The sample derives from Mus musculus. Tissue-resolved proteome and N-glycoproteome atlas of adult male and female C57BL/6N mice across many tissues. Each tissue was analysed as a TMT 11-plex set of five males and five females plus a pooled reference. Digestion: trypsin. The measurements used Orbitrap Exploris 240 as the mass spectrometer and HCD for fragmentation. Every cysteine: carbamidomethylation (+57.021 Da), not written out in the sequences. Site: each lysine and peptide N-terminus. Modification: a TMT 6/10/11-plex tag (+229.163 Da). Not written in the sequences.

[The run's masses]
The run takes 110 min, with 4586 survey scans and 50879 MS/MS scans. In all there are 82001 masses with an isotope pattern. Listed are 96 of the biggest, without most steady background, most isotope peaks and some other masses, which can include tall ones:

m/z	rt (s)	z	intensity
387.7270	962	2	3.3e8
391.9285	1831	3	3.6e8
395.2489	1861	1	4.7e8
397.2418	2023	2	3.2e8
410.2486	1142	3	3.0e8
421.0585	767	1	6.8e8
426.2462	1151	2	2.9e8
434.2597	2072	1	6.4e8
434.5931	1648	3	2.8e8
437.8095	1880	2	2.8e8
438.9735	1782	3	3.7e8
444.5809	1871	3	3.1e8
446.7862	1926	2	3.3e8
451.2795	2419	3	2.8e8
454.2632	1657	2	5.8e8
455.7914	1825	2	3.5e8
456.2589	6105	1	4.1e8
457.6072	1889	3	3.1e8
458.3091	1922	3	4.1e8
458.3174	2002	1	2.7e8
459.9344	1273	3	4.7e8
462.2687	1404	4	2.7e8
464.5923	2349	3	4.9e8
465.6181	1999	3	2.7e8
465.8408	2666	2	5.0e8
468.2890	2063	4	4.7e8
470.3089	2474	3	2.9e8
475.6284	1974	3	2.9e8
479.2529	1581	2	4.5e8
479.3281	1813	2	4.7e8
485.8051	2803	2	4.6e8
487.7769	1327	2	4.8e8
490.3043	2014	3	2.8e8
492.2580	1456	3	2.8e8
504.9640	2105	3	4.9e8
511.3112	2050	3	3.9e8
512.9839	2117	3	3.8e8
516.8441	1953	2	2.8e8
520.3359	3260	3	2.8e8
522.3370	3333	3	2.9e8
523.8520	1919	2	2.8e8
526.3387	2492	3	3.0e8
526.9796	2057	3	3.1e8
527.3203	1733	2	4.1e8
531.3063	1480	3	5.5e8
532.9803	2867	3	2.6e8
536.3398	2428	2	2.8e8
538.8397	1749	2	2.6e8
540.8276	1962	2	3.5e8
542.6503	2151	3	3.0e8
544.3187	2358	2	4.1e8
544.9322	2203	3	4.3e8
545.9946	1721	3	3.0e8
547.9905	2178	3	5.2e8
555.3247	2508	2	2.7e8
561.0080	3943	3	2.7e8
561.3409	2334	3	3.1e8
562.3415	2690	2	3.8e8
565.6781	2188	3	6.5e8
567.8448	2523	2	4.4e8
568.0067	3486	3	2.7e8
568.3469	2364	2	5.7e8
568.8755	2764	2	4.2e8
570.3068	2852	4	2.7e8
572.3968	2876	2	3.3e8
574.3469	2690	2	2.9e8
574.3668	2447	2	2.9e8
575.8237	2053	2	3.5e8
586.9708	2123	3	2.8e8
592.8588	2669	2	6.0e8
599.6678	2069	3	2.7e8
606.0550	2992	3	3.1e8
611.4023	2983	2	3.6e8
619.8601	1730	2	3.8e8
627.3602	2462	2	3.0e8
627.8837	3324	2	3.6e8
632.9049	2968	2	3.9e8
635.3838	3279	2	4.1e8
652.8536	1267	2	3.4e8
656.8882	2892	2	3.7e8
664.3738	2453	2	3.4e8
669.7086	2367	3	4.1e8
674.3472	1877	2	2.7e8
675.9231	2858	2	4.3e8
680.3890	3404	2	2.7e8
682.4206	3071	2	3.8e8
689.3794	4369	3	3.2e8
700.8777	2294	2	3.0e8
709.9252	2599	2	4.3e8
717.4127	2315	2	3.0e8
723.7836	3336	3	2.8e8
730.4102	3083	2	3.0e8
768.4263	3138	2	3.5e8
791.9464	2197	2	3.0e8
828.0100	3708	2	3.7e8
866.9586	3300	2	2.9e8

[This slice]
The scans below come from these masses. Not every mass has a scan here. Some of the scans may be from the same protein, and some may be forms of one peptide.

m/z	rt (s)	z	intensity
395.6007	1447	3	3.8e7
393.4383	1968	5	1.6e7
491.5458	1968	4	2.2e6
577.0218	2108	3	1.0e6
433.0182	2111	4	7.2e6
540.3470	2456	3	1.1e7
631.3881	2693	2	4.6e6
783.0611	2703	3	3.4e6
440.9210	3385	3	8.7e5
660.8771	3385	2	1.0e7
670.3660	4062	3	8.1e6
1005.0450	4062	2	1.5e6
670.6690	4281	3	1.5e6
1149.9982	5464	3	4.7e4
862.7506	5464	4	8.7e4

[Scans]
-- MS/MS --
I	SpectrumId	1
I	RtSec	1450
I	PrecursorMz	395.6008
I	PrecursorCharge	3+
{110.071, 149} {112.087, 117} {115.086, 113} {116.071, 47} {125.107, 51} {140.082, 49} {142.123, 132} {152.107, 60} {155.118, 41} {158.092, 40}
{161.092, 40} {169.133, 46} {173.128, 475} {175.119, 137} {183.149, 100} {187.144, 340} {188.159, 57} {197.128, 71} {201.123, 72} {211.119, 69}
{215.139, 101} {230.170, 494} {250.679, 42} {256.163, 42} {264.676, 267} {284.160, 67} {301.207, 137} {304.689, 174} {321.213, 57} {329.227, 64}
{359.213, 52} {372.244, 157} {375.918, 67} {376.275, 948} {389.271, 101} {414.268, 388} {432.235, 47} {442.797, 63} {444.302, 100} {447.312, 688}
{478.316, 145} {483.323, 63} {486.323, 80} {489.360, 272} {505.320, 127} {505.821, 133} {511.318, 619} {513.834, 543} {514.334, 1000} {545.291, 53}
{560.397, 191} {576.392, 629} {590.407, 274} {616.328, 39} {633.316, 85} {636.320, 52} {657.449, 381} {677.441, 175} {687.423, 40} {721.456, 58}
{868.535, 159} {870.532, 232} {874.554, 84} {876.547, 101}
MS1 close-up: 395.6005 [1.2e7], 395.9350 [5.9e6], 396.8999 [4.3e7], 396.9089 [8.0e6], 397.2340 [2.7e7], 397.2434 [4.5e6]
Assignments: 376.275 y1 +K | 447.312 y2 +A | 560.397 y3 +L | 657.449 y4 +P | 329.227 y4^2 | 442.797 y6^2 +AR | 301.207 b1 +A | 372.244 b2 +A | 264.676 b3^2 +R | 511.318 b3-NH3 | 256.163 b3-NH3^2 | 304.689 b4-NH3^2 | 721.456 b5-NH3 | 112.087 immonium R-NH3 | 230.170 tag ion
Best hit: AARPLAK
Confidence: confident
Also possible: n/a
From: Liver carboxylesterase 1 (Ces1, Q8VCC2)

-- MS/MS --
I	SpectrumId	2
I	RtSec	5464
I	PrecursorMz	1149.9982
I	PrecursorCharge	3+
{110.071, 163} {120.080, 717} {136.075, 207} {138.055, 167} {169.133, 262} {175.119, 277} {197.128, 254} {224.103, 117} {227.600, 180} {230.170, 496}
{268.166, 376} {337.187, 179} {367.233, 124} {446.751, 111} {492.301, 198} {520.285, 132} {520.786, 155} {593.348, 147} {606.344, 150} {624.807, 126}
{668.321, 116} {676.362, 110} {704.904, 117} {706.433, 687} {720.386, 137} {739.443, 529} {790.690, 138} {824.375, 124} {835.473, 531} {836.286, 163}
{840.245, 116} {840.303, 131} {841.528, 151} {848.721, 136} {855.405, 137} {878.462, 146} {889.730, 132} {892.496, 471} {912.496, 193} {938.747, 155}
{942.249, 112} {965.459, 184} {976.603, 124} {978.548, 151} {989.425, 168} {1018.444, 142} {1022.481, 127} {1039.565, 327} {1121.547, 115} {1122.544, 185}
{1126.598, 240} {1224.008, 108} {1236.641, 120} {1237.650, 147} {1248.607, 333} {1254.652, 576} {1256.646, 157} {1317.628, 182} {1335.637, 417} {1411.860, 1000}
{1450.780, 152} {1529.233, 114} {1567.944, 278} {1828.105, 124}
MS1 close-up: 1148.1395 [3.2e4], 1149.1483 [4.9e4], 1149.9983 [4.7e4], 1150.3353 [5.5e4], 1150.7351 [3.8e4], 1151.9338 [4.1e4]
Assignments: 175.119 y1 +R | 739.443 y7 | 1411.860 y11 | 1567.944 y13 +GV | 1828.105 y15 +FL | 492.301 b2 +YV | 593.348 b3 +T | 706.433 b4 +L | 835.473 b5 +E | 892.496 b6 +G | 1039.565 b7 +F | 1126.598 b8 +S | 1254.652 b9 +Q | 1450.780 b11 +PV | 1236.641 b9-H2O | 169.133 internal PV-CO | 197.128 internal PV | 268.166 internal PVA | 367.233 internal PVAV | 120.080 immonium F | 136.075 immonium Y | 230.170 tag ion | 1237.650 b9-H2O isotope
Best hit: YVTLEGFSQPVAVFLGVPFAKPPLGSLR
Confidence: confident
Also possible: n/a
From: Liver carboxylesterase 1 (Ces1, Q8VCC2)

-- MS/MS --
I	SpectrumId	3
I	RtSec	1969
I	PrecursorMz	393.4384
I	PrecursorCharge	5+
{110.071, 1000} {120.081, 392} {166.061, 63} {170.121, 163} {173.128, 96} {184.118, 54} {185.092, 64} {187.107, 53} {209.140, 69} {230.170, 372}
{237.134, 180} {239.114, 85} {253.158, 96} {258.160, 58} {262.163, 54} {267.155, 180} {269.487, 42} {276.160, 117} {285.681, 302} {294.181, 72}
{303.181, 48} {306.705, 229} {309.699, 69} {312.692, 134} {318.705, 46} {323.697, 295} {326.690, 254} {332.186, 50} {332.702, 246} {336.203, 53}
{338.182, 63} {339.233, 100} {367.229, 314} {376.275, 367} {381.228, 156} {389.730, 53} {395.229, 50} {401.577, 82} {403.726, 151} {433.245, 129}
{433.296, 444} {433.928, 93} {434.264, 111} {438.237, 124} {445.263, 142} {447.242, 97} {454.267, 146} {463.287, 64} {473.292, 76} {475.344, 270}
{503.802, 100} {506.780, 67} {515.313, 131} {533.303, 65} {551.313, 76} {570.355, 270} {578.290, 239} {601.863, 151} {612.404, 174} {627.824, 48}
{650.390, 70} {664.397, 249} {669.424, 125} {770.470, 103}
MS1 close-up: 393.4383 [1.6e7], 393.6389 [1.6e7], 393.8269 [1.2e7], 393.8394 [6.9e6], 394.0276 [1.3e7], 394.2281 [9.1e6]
Assignments: 376.275 y1 +K | 433.296 y2 +G | 570.355 y3 +H | 285.681 y3^2 | 669.424 y4 +V | 770.470 y5 +T | 454.267 y6^2 +H | 303.181 y6^3 | 503.802 y7^2 +V | 336.203 y7^3 | 601.863 y9^2 +PV | 401.577 y9^3 | 650.390 y10^2 +P | 433.928 y10^3 | 367.229 b1 +H | 184.118 b1^2 | 551.313 b3 +PS | 276.160 b3^2 | 664.397 b4 +L | 332.702 b4^2 | 381.228 b5^2 +P | 445.263 y6-H2O^2 | 533.303 b3-H2O | 267.155 b3-H2O^2 | 323.697 b4-H2O^2 | 339.233 a1 | 185.092 internal PS | 209.140 internal VH-CO | 237.134 internal VH | 239.114 internal HT | 294.181 internal PPV | 338.182 internal VHT | 395.229 internal PSLP | 110.071 immonium H | 230.170 tag ion | 434.264 y10^3 isotope
Best hit: HPSLPPVVHTVHGK
Confidence: confident
Also possible: n/a
From: Liver carboxylesterase 1 (Ces1, Q8VCC2)

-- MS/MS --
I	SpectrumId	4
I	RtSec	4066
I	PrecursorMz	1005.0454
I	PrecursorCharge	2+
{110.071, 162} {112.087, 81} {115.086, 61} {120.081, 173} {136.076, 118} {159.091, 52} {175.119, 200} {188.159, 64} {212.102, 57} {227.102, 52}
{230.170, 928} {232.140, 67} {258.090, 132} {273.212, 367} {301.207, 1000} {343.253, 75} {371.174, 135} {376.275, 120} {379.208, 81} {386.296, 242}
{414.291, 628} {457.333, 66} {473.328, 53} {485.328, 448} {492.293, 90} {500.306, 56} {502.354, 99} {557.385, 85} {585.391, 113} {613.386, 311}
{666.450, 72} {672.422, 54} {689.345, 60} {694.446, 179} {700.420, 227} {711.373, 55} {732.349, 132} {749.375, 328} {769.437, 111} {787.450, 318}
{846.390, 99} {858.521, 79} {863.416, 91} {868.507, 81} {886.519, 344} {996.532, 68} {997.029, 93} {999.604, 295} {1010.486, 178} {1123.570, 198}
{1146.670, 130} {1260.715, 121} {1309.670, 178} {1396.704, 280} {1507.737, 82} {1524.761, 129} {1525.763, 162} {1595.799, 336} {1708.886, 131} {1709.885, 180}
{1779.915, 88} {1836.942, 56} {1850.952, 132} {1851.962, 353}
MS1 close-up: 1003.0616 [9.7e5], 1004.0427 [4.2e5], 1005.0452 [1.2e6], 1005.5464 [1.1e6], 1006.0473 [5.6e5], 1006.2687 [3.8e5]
Assignments: 175.119 y1 +R | 232.140 y2 +G | 379.208 y3 +F | 492.293 y4 +L | 749.375 y6 +PC | 863.416 y7 +N | 1010.486 y8 +F | 1123.570 y9 +I | 1309.670 y11 +SV | 1396.704 y12 +S | 1524.761 y13 +Q | 1595.799 y14 +A | 1708.886 y15 +I | 301.207 b1 +A | 414.291 b2 +I | 485.328 b3 +A | 613.386 b4 +Q | 700.420 b5 +S | 787.450 b6 +S | 886.519 b7 +V | 999.604 b8 +I | 1146.670 b9 +F | 1260.715 b10 +N | 732.349 y6-NH3 | 846.390 y7-NH3 | 1507.737 y13-NH3 | 769.437 b6-H2O | 868.507 b7-H2O | 273.212 a1 | 386.296 a2 | 457.333 a3 | 585.391 a4 | 672.422 a5 | 858.521 a7 | 996.532 precursor-NH3^2 | 212.102 internal NP | 258.090 internal PC | 371.174 internal PCL | 112.087 immonium R-NH3 | 120.081 immonium F | 230.170 tag ion | 997.029 precursor-NH3^2 isotope | 1525.763 y13 isotope | 1709.885 y15 isotope
Best hit: AIAQSSVIFNPCLFGR
Confidence: confident
Also possible: n/a
From: Liver carboxylesterase 1 (Ces1, Q8VCC2)

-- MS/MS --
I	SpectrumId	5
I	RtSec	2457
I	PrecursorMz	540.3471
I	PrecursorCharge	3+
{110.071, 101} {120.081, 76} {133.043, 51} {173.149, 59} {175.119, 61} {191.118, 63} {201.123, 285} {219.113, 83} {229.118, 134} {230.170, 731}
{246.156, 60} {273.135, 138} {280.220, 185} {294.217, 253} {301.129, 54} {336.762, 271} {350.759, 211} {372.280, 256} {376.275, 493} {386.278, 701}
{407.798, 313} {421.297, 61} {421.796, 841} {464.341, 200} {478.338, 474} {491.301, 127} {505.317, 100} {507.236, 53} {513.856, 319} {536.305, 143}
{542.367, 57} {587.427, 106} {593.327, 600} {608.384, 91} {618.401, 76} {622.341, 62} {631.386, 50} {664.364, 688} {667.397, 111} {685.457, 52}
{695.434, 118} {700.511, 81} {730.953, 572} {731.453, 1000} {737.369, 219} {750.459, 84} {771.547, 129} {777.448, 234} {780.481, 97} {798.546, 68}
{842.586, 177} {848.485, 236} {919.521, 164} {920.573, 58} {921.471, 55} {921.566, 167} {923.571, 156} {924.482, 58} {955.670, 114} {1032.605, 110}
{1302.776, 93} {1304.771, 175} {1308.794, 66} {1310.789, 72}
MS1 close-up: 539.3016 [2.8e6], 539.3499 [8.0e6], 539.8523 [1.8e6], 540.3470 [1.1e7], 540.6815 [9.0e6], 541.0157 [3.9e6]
Assignments: 376.275 y1 +K | 536.305 y2 +C | 593.327 y3 +G | 664.364 y4 +A | 777.448 y5 +L | 848.485 y6 +A | 919.521 y7 +A | 1032.605 y8 +I | 587.427 b1 +K | 294.217 b1^2 | 700.511 b2 +I | 350.759 b2^2 | 771.547 b3 +A | 386.278 b3^2 | 842.586 b4 +A | 421.796 b4^2 | 955.670 b5 +L | 478.338 b5^2 | 513.856 b6^2 +A | 542.367 b7^2 +G | 133.043 immonium C(cam) | 230.170 tag ion
Best hit: KIAALAGCK
Confidence: confident
Also possible: n/a
From: Liver carboxylesterase 1 (Ces1, Q8VCC2)

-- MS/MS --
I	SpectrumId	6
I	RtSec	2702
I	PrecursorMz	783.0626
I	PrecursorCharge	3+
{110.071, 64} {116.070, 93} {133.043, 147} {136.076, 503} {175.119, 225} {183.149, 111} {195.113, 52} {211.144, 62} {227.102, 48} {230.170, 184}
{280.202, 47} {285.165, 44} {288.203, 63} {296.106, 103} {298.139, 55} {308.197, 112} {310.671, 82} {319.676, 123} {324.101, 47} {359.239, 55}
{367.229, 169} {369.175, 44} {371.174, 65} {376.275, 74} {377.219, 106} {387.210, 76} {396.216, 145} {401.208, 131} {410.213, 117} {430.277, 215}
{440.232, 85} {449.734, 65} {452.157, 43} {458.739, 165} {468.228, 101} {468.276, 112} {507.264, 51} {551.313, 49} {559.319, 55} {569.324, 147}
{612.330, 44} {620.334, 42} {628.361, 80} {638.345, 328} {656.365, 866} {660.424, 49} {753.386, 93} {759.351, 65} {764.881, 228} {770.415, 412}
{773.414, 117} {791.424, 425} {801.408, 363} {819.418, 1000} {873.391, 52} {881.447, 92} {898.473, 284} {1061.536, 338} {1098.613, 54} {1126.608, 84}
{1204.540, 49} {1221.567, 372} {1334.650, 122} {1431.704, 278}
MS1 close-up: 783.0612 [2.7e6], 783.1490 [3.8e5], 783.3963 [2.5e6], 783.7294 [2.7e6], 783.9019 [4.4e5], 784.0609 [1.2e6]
Assignments: 175.119 y1 +R | 288.203 y2 +L | 359.239 y3 +A | 430.277 y4 +A | 559.319 y5 +E | 770.415 y7 +NP | 898.473 y8 +Q | 1061.536 y9 +Y | 1221.567 y10 +C | 1334.650 y11 +L | 1431.704 y12 +P | 764.881 y13^2 +P | 367.229 b1 +H | 468.276 b2 +T | 569.324 b3 +T | 285.165 b3^2 | 819.418 b5 +SY | 410.213 b5^2 | 458.739 b6^2 +P | 507.264 b7^2 +P | 1126.608 b8 +L | 753.386 y7-NH3 | 881.447 y8-NH3 | 1204.540 y10-NH3 | 551.313 b3-H2O | 638.345 b4-H2O | 319.676 b4-H2O^2 | 801.408 b5-H2O | 401.208 b5-H2O^2 | 791.424 a5 | 1098.613 a8 | 183.149 internal PL-CO | 195.113 internal PP | 211.144 internal PL | 227.102 internal PE | 296.106 internal CY-CO | 298.139 internal PEA | 308.197 internal PPL | 324.101 internal CY | 369.175 internal PEAA | 371.174 internal PLC | 452.157 internal CYQ | 468.228 internal PPLC | 759.351 internal PPLCYQ | 110.071 immonium H | 133.043 immonium C(cam) | 136.076 immonium Y | 230.170 tag ion
Best hit: HTTSYPPLCYQNPEAALR
Confidence: confident
Also possible: n/a
From: Liver carboxylesterase 1 (Ces1, Q8VCC2)

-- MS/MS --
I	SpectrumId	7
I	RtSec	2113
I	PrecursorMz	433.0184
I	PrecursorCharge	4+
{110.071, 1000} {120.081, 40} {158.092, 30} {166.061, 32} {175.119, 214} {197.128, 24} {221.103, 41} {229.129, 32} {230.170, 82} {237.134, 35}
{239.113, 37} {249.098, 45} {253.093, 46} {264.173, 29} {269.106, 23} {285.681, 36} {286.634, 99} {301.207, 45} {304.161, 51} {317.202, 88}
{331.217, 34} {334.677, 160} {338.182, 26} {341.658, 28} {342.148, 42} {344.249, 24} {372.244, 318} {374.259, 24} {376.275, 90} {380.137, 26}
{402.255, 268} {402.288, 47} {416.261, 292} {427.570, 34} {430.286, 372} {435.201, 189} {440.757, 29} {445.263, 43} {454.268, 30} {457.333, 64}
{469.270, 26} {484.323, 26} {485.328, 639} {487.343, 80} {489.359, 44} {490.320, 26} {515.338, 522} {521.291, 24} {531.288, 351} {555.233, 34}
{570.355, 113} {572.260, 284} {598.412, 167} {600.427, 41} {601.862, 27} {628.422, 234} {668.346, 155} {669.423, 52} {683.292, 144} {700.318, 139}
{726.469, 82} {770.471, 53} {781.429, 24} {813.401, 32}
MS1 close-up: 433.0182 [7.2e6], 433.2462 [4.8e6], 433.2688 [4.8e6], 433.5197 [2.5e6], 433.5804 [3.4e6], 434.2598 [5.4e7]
Against scan 3, the neutral mass is about 234.11 Da lighter. The peaks in common include that scan's y1, y3, y3^2, y4, y5, y6^2 and y9^2. Shifted by that mass: scan 3's b3 to 317.202 (b1 here), b4 to 430.286 (b2 here).
Assignments: 376.275 y1 +K | 570.355 y3 +HG | 285.681 y3^2 | 669.423 y4 +V | 770.471 y5 +T | 454.268 y6^2 +H | 601.862 y9^2 +PVV | 317.202 b1 +S | 430.286 b2 +L | 445.263 y6-H2O^2 | 402.288 a2 | 338.182 internal VHT | 110.071 immonium H | 230.170 tag ion
Best hit: SLPPVVHTVHGK
Confidence: confident
Also possible: n/a
From: Liver carboxylesterase 1 (Ces1, Q8VCC2)

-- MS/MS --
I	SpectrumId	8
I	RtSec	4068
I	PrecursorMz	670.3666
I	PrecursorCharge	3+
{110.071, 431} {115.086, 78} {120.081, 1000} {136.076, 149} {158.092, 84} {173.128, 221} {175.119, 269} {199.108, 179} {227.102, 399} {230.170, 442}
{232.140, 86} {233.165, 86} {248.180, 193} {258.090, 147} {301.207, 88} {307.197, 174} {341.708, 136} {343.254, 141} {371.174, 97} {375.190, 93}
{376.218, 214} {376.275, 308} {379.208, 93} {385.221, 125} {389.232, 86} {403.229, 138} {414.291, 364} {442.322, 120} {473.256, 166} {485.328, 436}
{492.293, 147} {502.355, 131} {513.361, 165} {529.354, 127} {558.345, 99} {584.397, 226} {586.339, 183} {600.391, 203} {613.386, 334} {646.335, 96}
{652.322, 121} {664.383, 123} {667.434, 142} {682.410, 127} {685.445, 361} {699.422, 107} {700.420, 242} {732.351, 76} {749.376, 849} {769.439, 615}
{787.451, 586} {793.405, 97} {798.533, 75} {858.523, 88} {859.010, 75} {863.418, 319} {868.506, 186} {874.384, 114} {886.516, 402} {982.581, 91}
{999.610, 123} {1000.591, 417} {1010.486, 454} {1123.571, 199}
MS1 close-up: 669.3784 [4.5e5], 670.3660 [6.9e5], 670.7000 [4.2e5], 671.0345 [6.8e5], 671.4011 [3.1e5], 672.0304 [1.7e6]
Same neutral mass as scan 4, at another charge and at about the same time. The peaks in common include that scan's y1, y2, y3, y4, y6, y7, y8 and y9.
Assignments: 175.119 y1 +R | 232.140 y2 +G | 379.208 y3 +F | 492.293 y4 +L | 652.322 y5 +C | 749.376 y6 +P | 375.190 y6^2 | 863.418 y7 +N | 1010.486 y8 +F | 1123.571 y9 +I | 301.207 b1 +A | 414.291 b2 +I | 485.328 b3 +A | 613.386 b4 +Q | 700.420 b5 +S | 787.451 b6 +S | 886.516 b7 +V | 999.610 b8 +I | 158.092 y1-NH3 | 732.351 y6-NH3 | 646.335 y11-H2O^2 | 682.410 b5-H2O | 769.439 b6-H2O | 868.506 b7-H2O | 982.581 b8-NH3 | 858.523 a7 | 258.090 internal PC | 371.174 internal PCL | 120.081 immonium F | 230.170 tag ion
Best hit: AIAQSSVIFNPCLFGR
Confidence: confident
Also possible: n/a
From: Liver carboxylesterase 1 (Ces1, Q8VCC2)

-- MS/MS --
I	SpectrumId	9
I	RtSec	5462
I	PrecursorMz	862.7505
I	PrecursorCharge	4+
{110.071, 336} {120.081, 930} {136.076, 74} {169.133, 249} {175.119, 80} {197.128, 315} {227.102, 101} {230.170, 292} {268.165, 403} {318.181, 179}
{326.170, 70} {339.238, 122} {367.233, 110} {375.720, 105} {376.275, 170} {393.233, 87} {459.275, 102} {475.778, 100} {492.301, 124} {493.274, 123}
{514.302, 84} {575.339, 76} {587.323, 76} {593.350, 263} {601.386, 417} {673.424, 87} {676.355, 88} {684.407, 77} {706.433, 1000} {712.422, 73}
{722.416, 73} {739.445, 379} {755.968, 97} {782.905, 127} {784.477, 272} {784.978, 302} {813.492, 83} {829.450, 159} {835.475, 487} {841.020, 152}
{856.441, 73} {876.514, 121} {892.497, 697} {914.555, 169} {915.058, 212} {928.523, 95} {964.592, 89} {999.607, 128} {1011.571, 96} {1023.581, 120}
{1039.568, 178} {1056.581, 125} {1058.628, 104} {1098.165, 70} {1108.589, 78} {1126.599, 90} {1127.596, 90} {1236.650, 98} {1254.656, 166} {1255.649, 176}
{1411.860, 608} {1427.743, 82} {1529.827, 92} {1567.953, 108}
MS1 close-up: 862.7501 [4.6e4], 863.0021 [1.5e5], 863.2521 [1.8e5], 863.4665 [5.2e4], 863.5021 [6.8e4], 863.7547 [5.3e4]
The same neutral mass as scan 2, at another charge and at about the same time. Recurring here: scan 2's b6, b7, b8, b9, y1, y7, y11 and y13.
Assignments: 175.119 y1 +R | 739.445 y7 | 1411.860 y11 | 755.968 y12^2 +V | 1567.953 y13 +G | 784.477 y13^2 | 841.020 y14^2 +L | 914.555 y15^2 +F | 999.607 y17^2 +AV | 393.233 b1 +Y | 492.301 b2 +V | 593.350 b3 +T | 706.433 b4 +L | 835.475 b5 +E | 892.497 b6 +G | 1039.568 b7 +F | 1126.599 b8 +S | 1254.656 b9 +Q | 722.416 y7-NH3 | 575.339 b3-H2O | 1108.589 b8-H2O | 1236.650 b9-H2O | 1011.571 a7 | 169.133 internal PV-CO | 197.128 internal PV | 268.165 internal PVA | 318.181 internal AVF | 367.233 internal PVAV | 514.302 internal PVAVF | 673.424 internal PFAK | 120.081 immonium F | 136.076 immonium Y | 230.170 tag ion | 784.978 y13^2 isotope | 915.058 y15^2 isotope | 1127.596 b8 isotope | 1255.649 b9 isotope
Best hit: YVTLEGFSQPVAVFLGVPFAKPPLGSLR
Confidence: confident
Also possible: n/a
From: Liver carboxylesterase 1 (Ces1, Q8VCC2)
Likely also present: ELDELVGAIEEHFFQPQK (3+, m/z 863.13): 376.275 y1 | 587.323 b3 | 601.386 y3 | 829.450 b5 | 876.514 y5 | 928.523 b6 | 1023.581 y6 | 1056.581 b8 | 1427.743 b11

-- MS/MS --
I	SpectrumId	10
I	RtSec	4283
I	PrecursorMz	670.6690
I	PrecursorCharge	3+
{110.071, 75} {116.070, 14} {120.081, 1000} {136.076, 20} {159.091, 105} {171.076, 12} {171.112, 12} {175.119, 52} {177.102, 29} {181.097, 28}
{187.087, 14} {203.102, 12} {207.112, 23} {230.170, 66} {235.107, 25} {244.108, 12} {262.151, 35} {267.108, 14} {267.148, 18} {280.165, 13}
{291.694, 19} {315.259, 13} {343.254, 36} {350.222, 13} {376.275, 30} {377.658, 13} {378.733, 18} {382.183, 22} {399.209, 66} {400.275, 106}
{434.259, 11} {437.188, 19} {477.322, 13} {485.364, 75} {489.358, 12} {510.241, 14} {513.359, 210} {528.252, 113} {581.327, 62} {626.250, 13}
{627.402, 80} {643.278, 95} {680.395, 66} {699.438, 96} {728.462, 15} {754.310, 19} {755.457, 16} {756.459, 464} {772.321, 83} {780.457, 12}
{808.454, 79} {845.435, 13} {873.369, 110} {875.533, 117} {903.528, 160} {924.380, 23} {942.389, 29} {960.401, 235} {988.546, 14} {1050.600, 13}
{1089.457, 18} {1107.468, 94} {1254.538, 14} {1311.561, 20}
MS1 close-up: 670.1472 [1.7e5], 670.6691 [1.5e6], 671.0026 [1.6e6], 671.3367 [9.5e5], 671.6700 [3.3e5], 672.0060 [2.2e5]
Assignments: 175.119 y1 +R | 262.151 y2 +S | 399.209 y3 +H | 528.252 y4 +E | 643.278 y5 +D | 772.321 y6 +E | 873.369 y7 +T | 437.188 y7^2 | 960.401 y8 +S | 1107.468 y9 +F | 1254.538 y10 +F | 1311.561 y11 +G | 343.254 b1 +L | 400.275 b2 +G | 513.359 b3 +I | 699.438 b4 +W | 756.459 b5 +G | 903.528 b6 +F | 1050.600 b7 +F | 382.183 y3-NH3 | 510.241 y4-H2O | 626.250 y5-NH3 | 754.310 y6-H2O | 377.658 y6-H2O^2 | 942.389 y8-H2O | 1089.457 y9-H2O | 315.259 a1 | 485.364 a3 | 728.462 a5 | 875.533 a6 | 171.112 internal GI | 207.112 internal FS-CO | 235.107 internal FS | 244.108 internal WG | 267.108 internal EH | 110.071 immonium H | 120.081 immonium F | 159.091 immonium W | 230.170 tag ion
Best hit: LGIWGFFSTEDEHSR
Confidence: confident
Also possible: n/a
From: Liver carboxylesterase 1 (Ces1, Q8VCC2)

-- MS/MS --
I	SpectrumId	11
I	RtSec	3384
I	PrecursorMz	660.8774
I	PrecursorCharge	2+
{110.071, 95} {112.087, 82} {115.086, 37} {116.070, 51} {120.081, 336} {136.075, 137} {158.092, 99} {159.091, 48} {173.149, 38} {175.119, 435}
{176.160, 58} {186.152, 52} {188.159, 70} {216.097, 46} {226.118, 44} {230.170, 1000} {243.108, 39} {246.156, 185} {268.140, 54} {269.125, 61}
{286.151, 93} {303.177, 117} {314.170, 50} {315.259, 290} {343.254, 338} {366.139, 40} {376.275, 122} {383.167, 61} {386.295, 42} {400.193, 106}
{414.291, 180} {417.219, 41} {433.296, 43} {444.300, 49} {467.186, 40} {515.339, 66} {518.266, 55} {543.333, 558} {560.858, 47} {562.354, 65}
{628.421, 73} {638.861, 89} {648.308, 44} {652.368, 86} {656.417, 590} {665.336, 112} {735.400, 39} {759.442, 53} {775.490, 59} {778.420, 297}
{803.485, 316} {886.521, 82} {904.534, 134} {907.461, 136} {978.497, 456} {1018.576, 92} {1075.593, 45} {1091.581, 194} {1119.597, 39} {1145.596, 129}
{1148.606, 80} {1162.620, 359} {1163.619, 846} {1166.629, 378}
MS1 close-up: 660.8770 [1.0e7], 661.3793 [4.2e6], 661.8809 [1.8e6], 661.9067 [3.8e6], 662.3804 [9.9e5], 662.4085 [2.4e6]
Assignments: 175.119 y1 +R | 303.177 y2 +Q | 417.219 y3 +N | 518.266 y4 +T | 665.336 y5 +F | 778.420 y6 +L | 907.461 y7 +E | 978.497 y8 +A | 343.254 b1 +L | 414.291 b2 +A | 543.333 b3 +E | 656.417 b4 +L | 803.485 b5 +F | 904.534 b6 +T | 1018.576 b7 +N | 158.092 y1-NH3 | 286.151 y2-NH3 | 400.193 y3-NH3 | 648.308 y5-NH3 | 886.521 b6-H2O | 315.259 a1 | 386.295 a2 | 515.339 a3 | 628.421 a4 | 775.490 a5 | 652.368 precursor-NH3^2 | 216.097 internal TN | 243.108 internal NQ | 314.170 internal AEL | 112.087 immonium R-NH3 | 120.081 immonium F | 230.170 tag ion
Best hit: LAELFTNQR
Confidence: confident
Also possible: n/a
From: Liver carboxylesterase 1 (Ces1, Q8VCC2)

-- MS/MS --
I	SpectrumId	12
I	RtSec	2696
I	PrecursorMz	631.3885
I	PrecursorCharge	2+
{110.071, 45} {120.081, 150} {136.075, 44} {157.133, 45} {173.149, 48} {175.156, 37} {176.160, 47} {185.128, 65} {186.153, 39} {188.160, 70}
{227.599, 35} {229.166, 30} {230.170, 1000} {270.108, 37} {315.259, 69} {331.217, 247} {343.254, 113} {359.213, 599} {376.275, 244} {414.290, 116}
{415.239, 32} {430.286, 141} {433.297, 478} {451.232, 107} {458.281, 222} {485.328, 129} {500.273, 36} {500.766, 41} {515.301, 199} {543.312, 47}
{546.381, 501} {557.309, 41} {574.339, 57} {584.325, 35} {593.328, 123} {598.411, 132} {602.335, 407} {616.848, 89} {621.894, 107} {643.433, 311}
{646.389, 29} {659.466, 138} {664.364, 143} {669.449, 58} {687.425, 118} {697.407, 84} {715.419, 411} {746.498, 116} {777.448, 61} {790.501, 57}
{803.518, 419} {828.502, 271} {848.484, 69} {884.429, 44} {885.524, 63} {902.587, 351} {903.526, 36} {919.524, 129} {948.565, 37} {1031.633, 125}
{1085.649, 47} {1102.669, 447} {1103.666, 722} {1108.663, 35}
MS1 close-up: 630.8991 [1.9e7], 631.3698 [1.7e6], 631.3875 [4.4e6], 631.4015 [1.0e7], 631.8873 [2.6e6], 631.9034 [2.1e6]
Compared with scan 5, this peptide measures about 357.26 Da lighter. Recurring here: that scan's y1, y3, y4, y5, y6 and y7. Moved by the same mass: that scan's b2 to 343.254 (b1 here), b3 to 414.290 (b2 here), b4 to 485.328 (b3 here), b5 to 598.411 (b4 here).
Assignments: 376.275 y1 +K | 593.328 y3 +GC | 664.364 y4 +A | 777.448 y5 +L | 848.484 y6 +A | 919.524 y7 +A | 343.254 b1 +I | 414.290 b2 +A | 485.328 b3 +A | 598.411 b4 +L | 669.449 b5 +A | 315.259 a1 | 230.170 tag ion
Best hit: IAALAGCK
Confidence: fairly confident
Also possible: n/a
From: Liver carboxylesterase 1 (Ces1, Q8VCC2)
Likely also present: EVGSIIGK (2+, m/z 630.90): 433.297 y2 | 458.281 b2 | 515.301 b3 | 546.381 y3 | 602.335 b4 | 659.466 y4 | 715.419 b5 | 746.498 y5 | 803.518 y6 | 828.502 b6 | 885.524 b7 | 902.587 y7

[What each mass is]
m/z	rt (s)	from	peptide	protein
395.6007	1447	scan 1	AARPLAK	Ces1
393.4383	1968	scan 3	HPSLPPVVHTVHGK	Ces1
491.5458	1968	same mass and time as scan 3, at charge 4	HPSLPPVVHTVHGK	Ces1
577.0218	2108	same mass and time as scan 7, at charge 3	SLPPVVHTVHGK	Ces1
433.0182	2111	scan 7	SLPPVVHTVHGK	Ces1
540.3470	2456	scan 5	KIAALAGCK	Ces1
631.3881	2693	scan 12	IAALAGCK	Ces1
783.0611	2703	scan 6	HTTSYPPLCYQNPEAALR	Ces1
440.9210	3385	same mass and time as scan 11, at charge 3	LAELFTNQR	Ces1
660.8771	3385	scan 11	LAELFTNQR	Ces1
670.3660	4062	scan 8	AIAQSSVIFNPCLFGR	Ces1
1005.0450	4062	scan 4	AIAQSSVIFNPCLFGR	Ces1
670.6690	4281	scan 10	LGIWGFFSTEDEHSR	Ces1
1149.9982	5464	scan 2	YVTLEGFSQPVAVFLGVPFAKPPLGSLR	Ces1
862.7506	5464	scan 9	YVTLEGFSQPVAVFLGVPFAKPPLGSLR	Ces1

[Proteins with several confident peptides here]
- Scans 1, 2, 3, 4, 5, 6, 7, 8, 9, 10, 11 and 12: 10 peptides of Liver carboxylesterase 1 (Ces1, Q8VCC2). These scans cover residues 19-32, 37-64, 79-105, 172-186 and 243-274 of its 565 residues.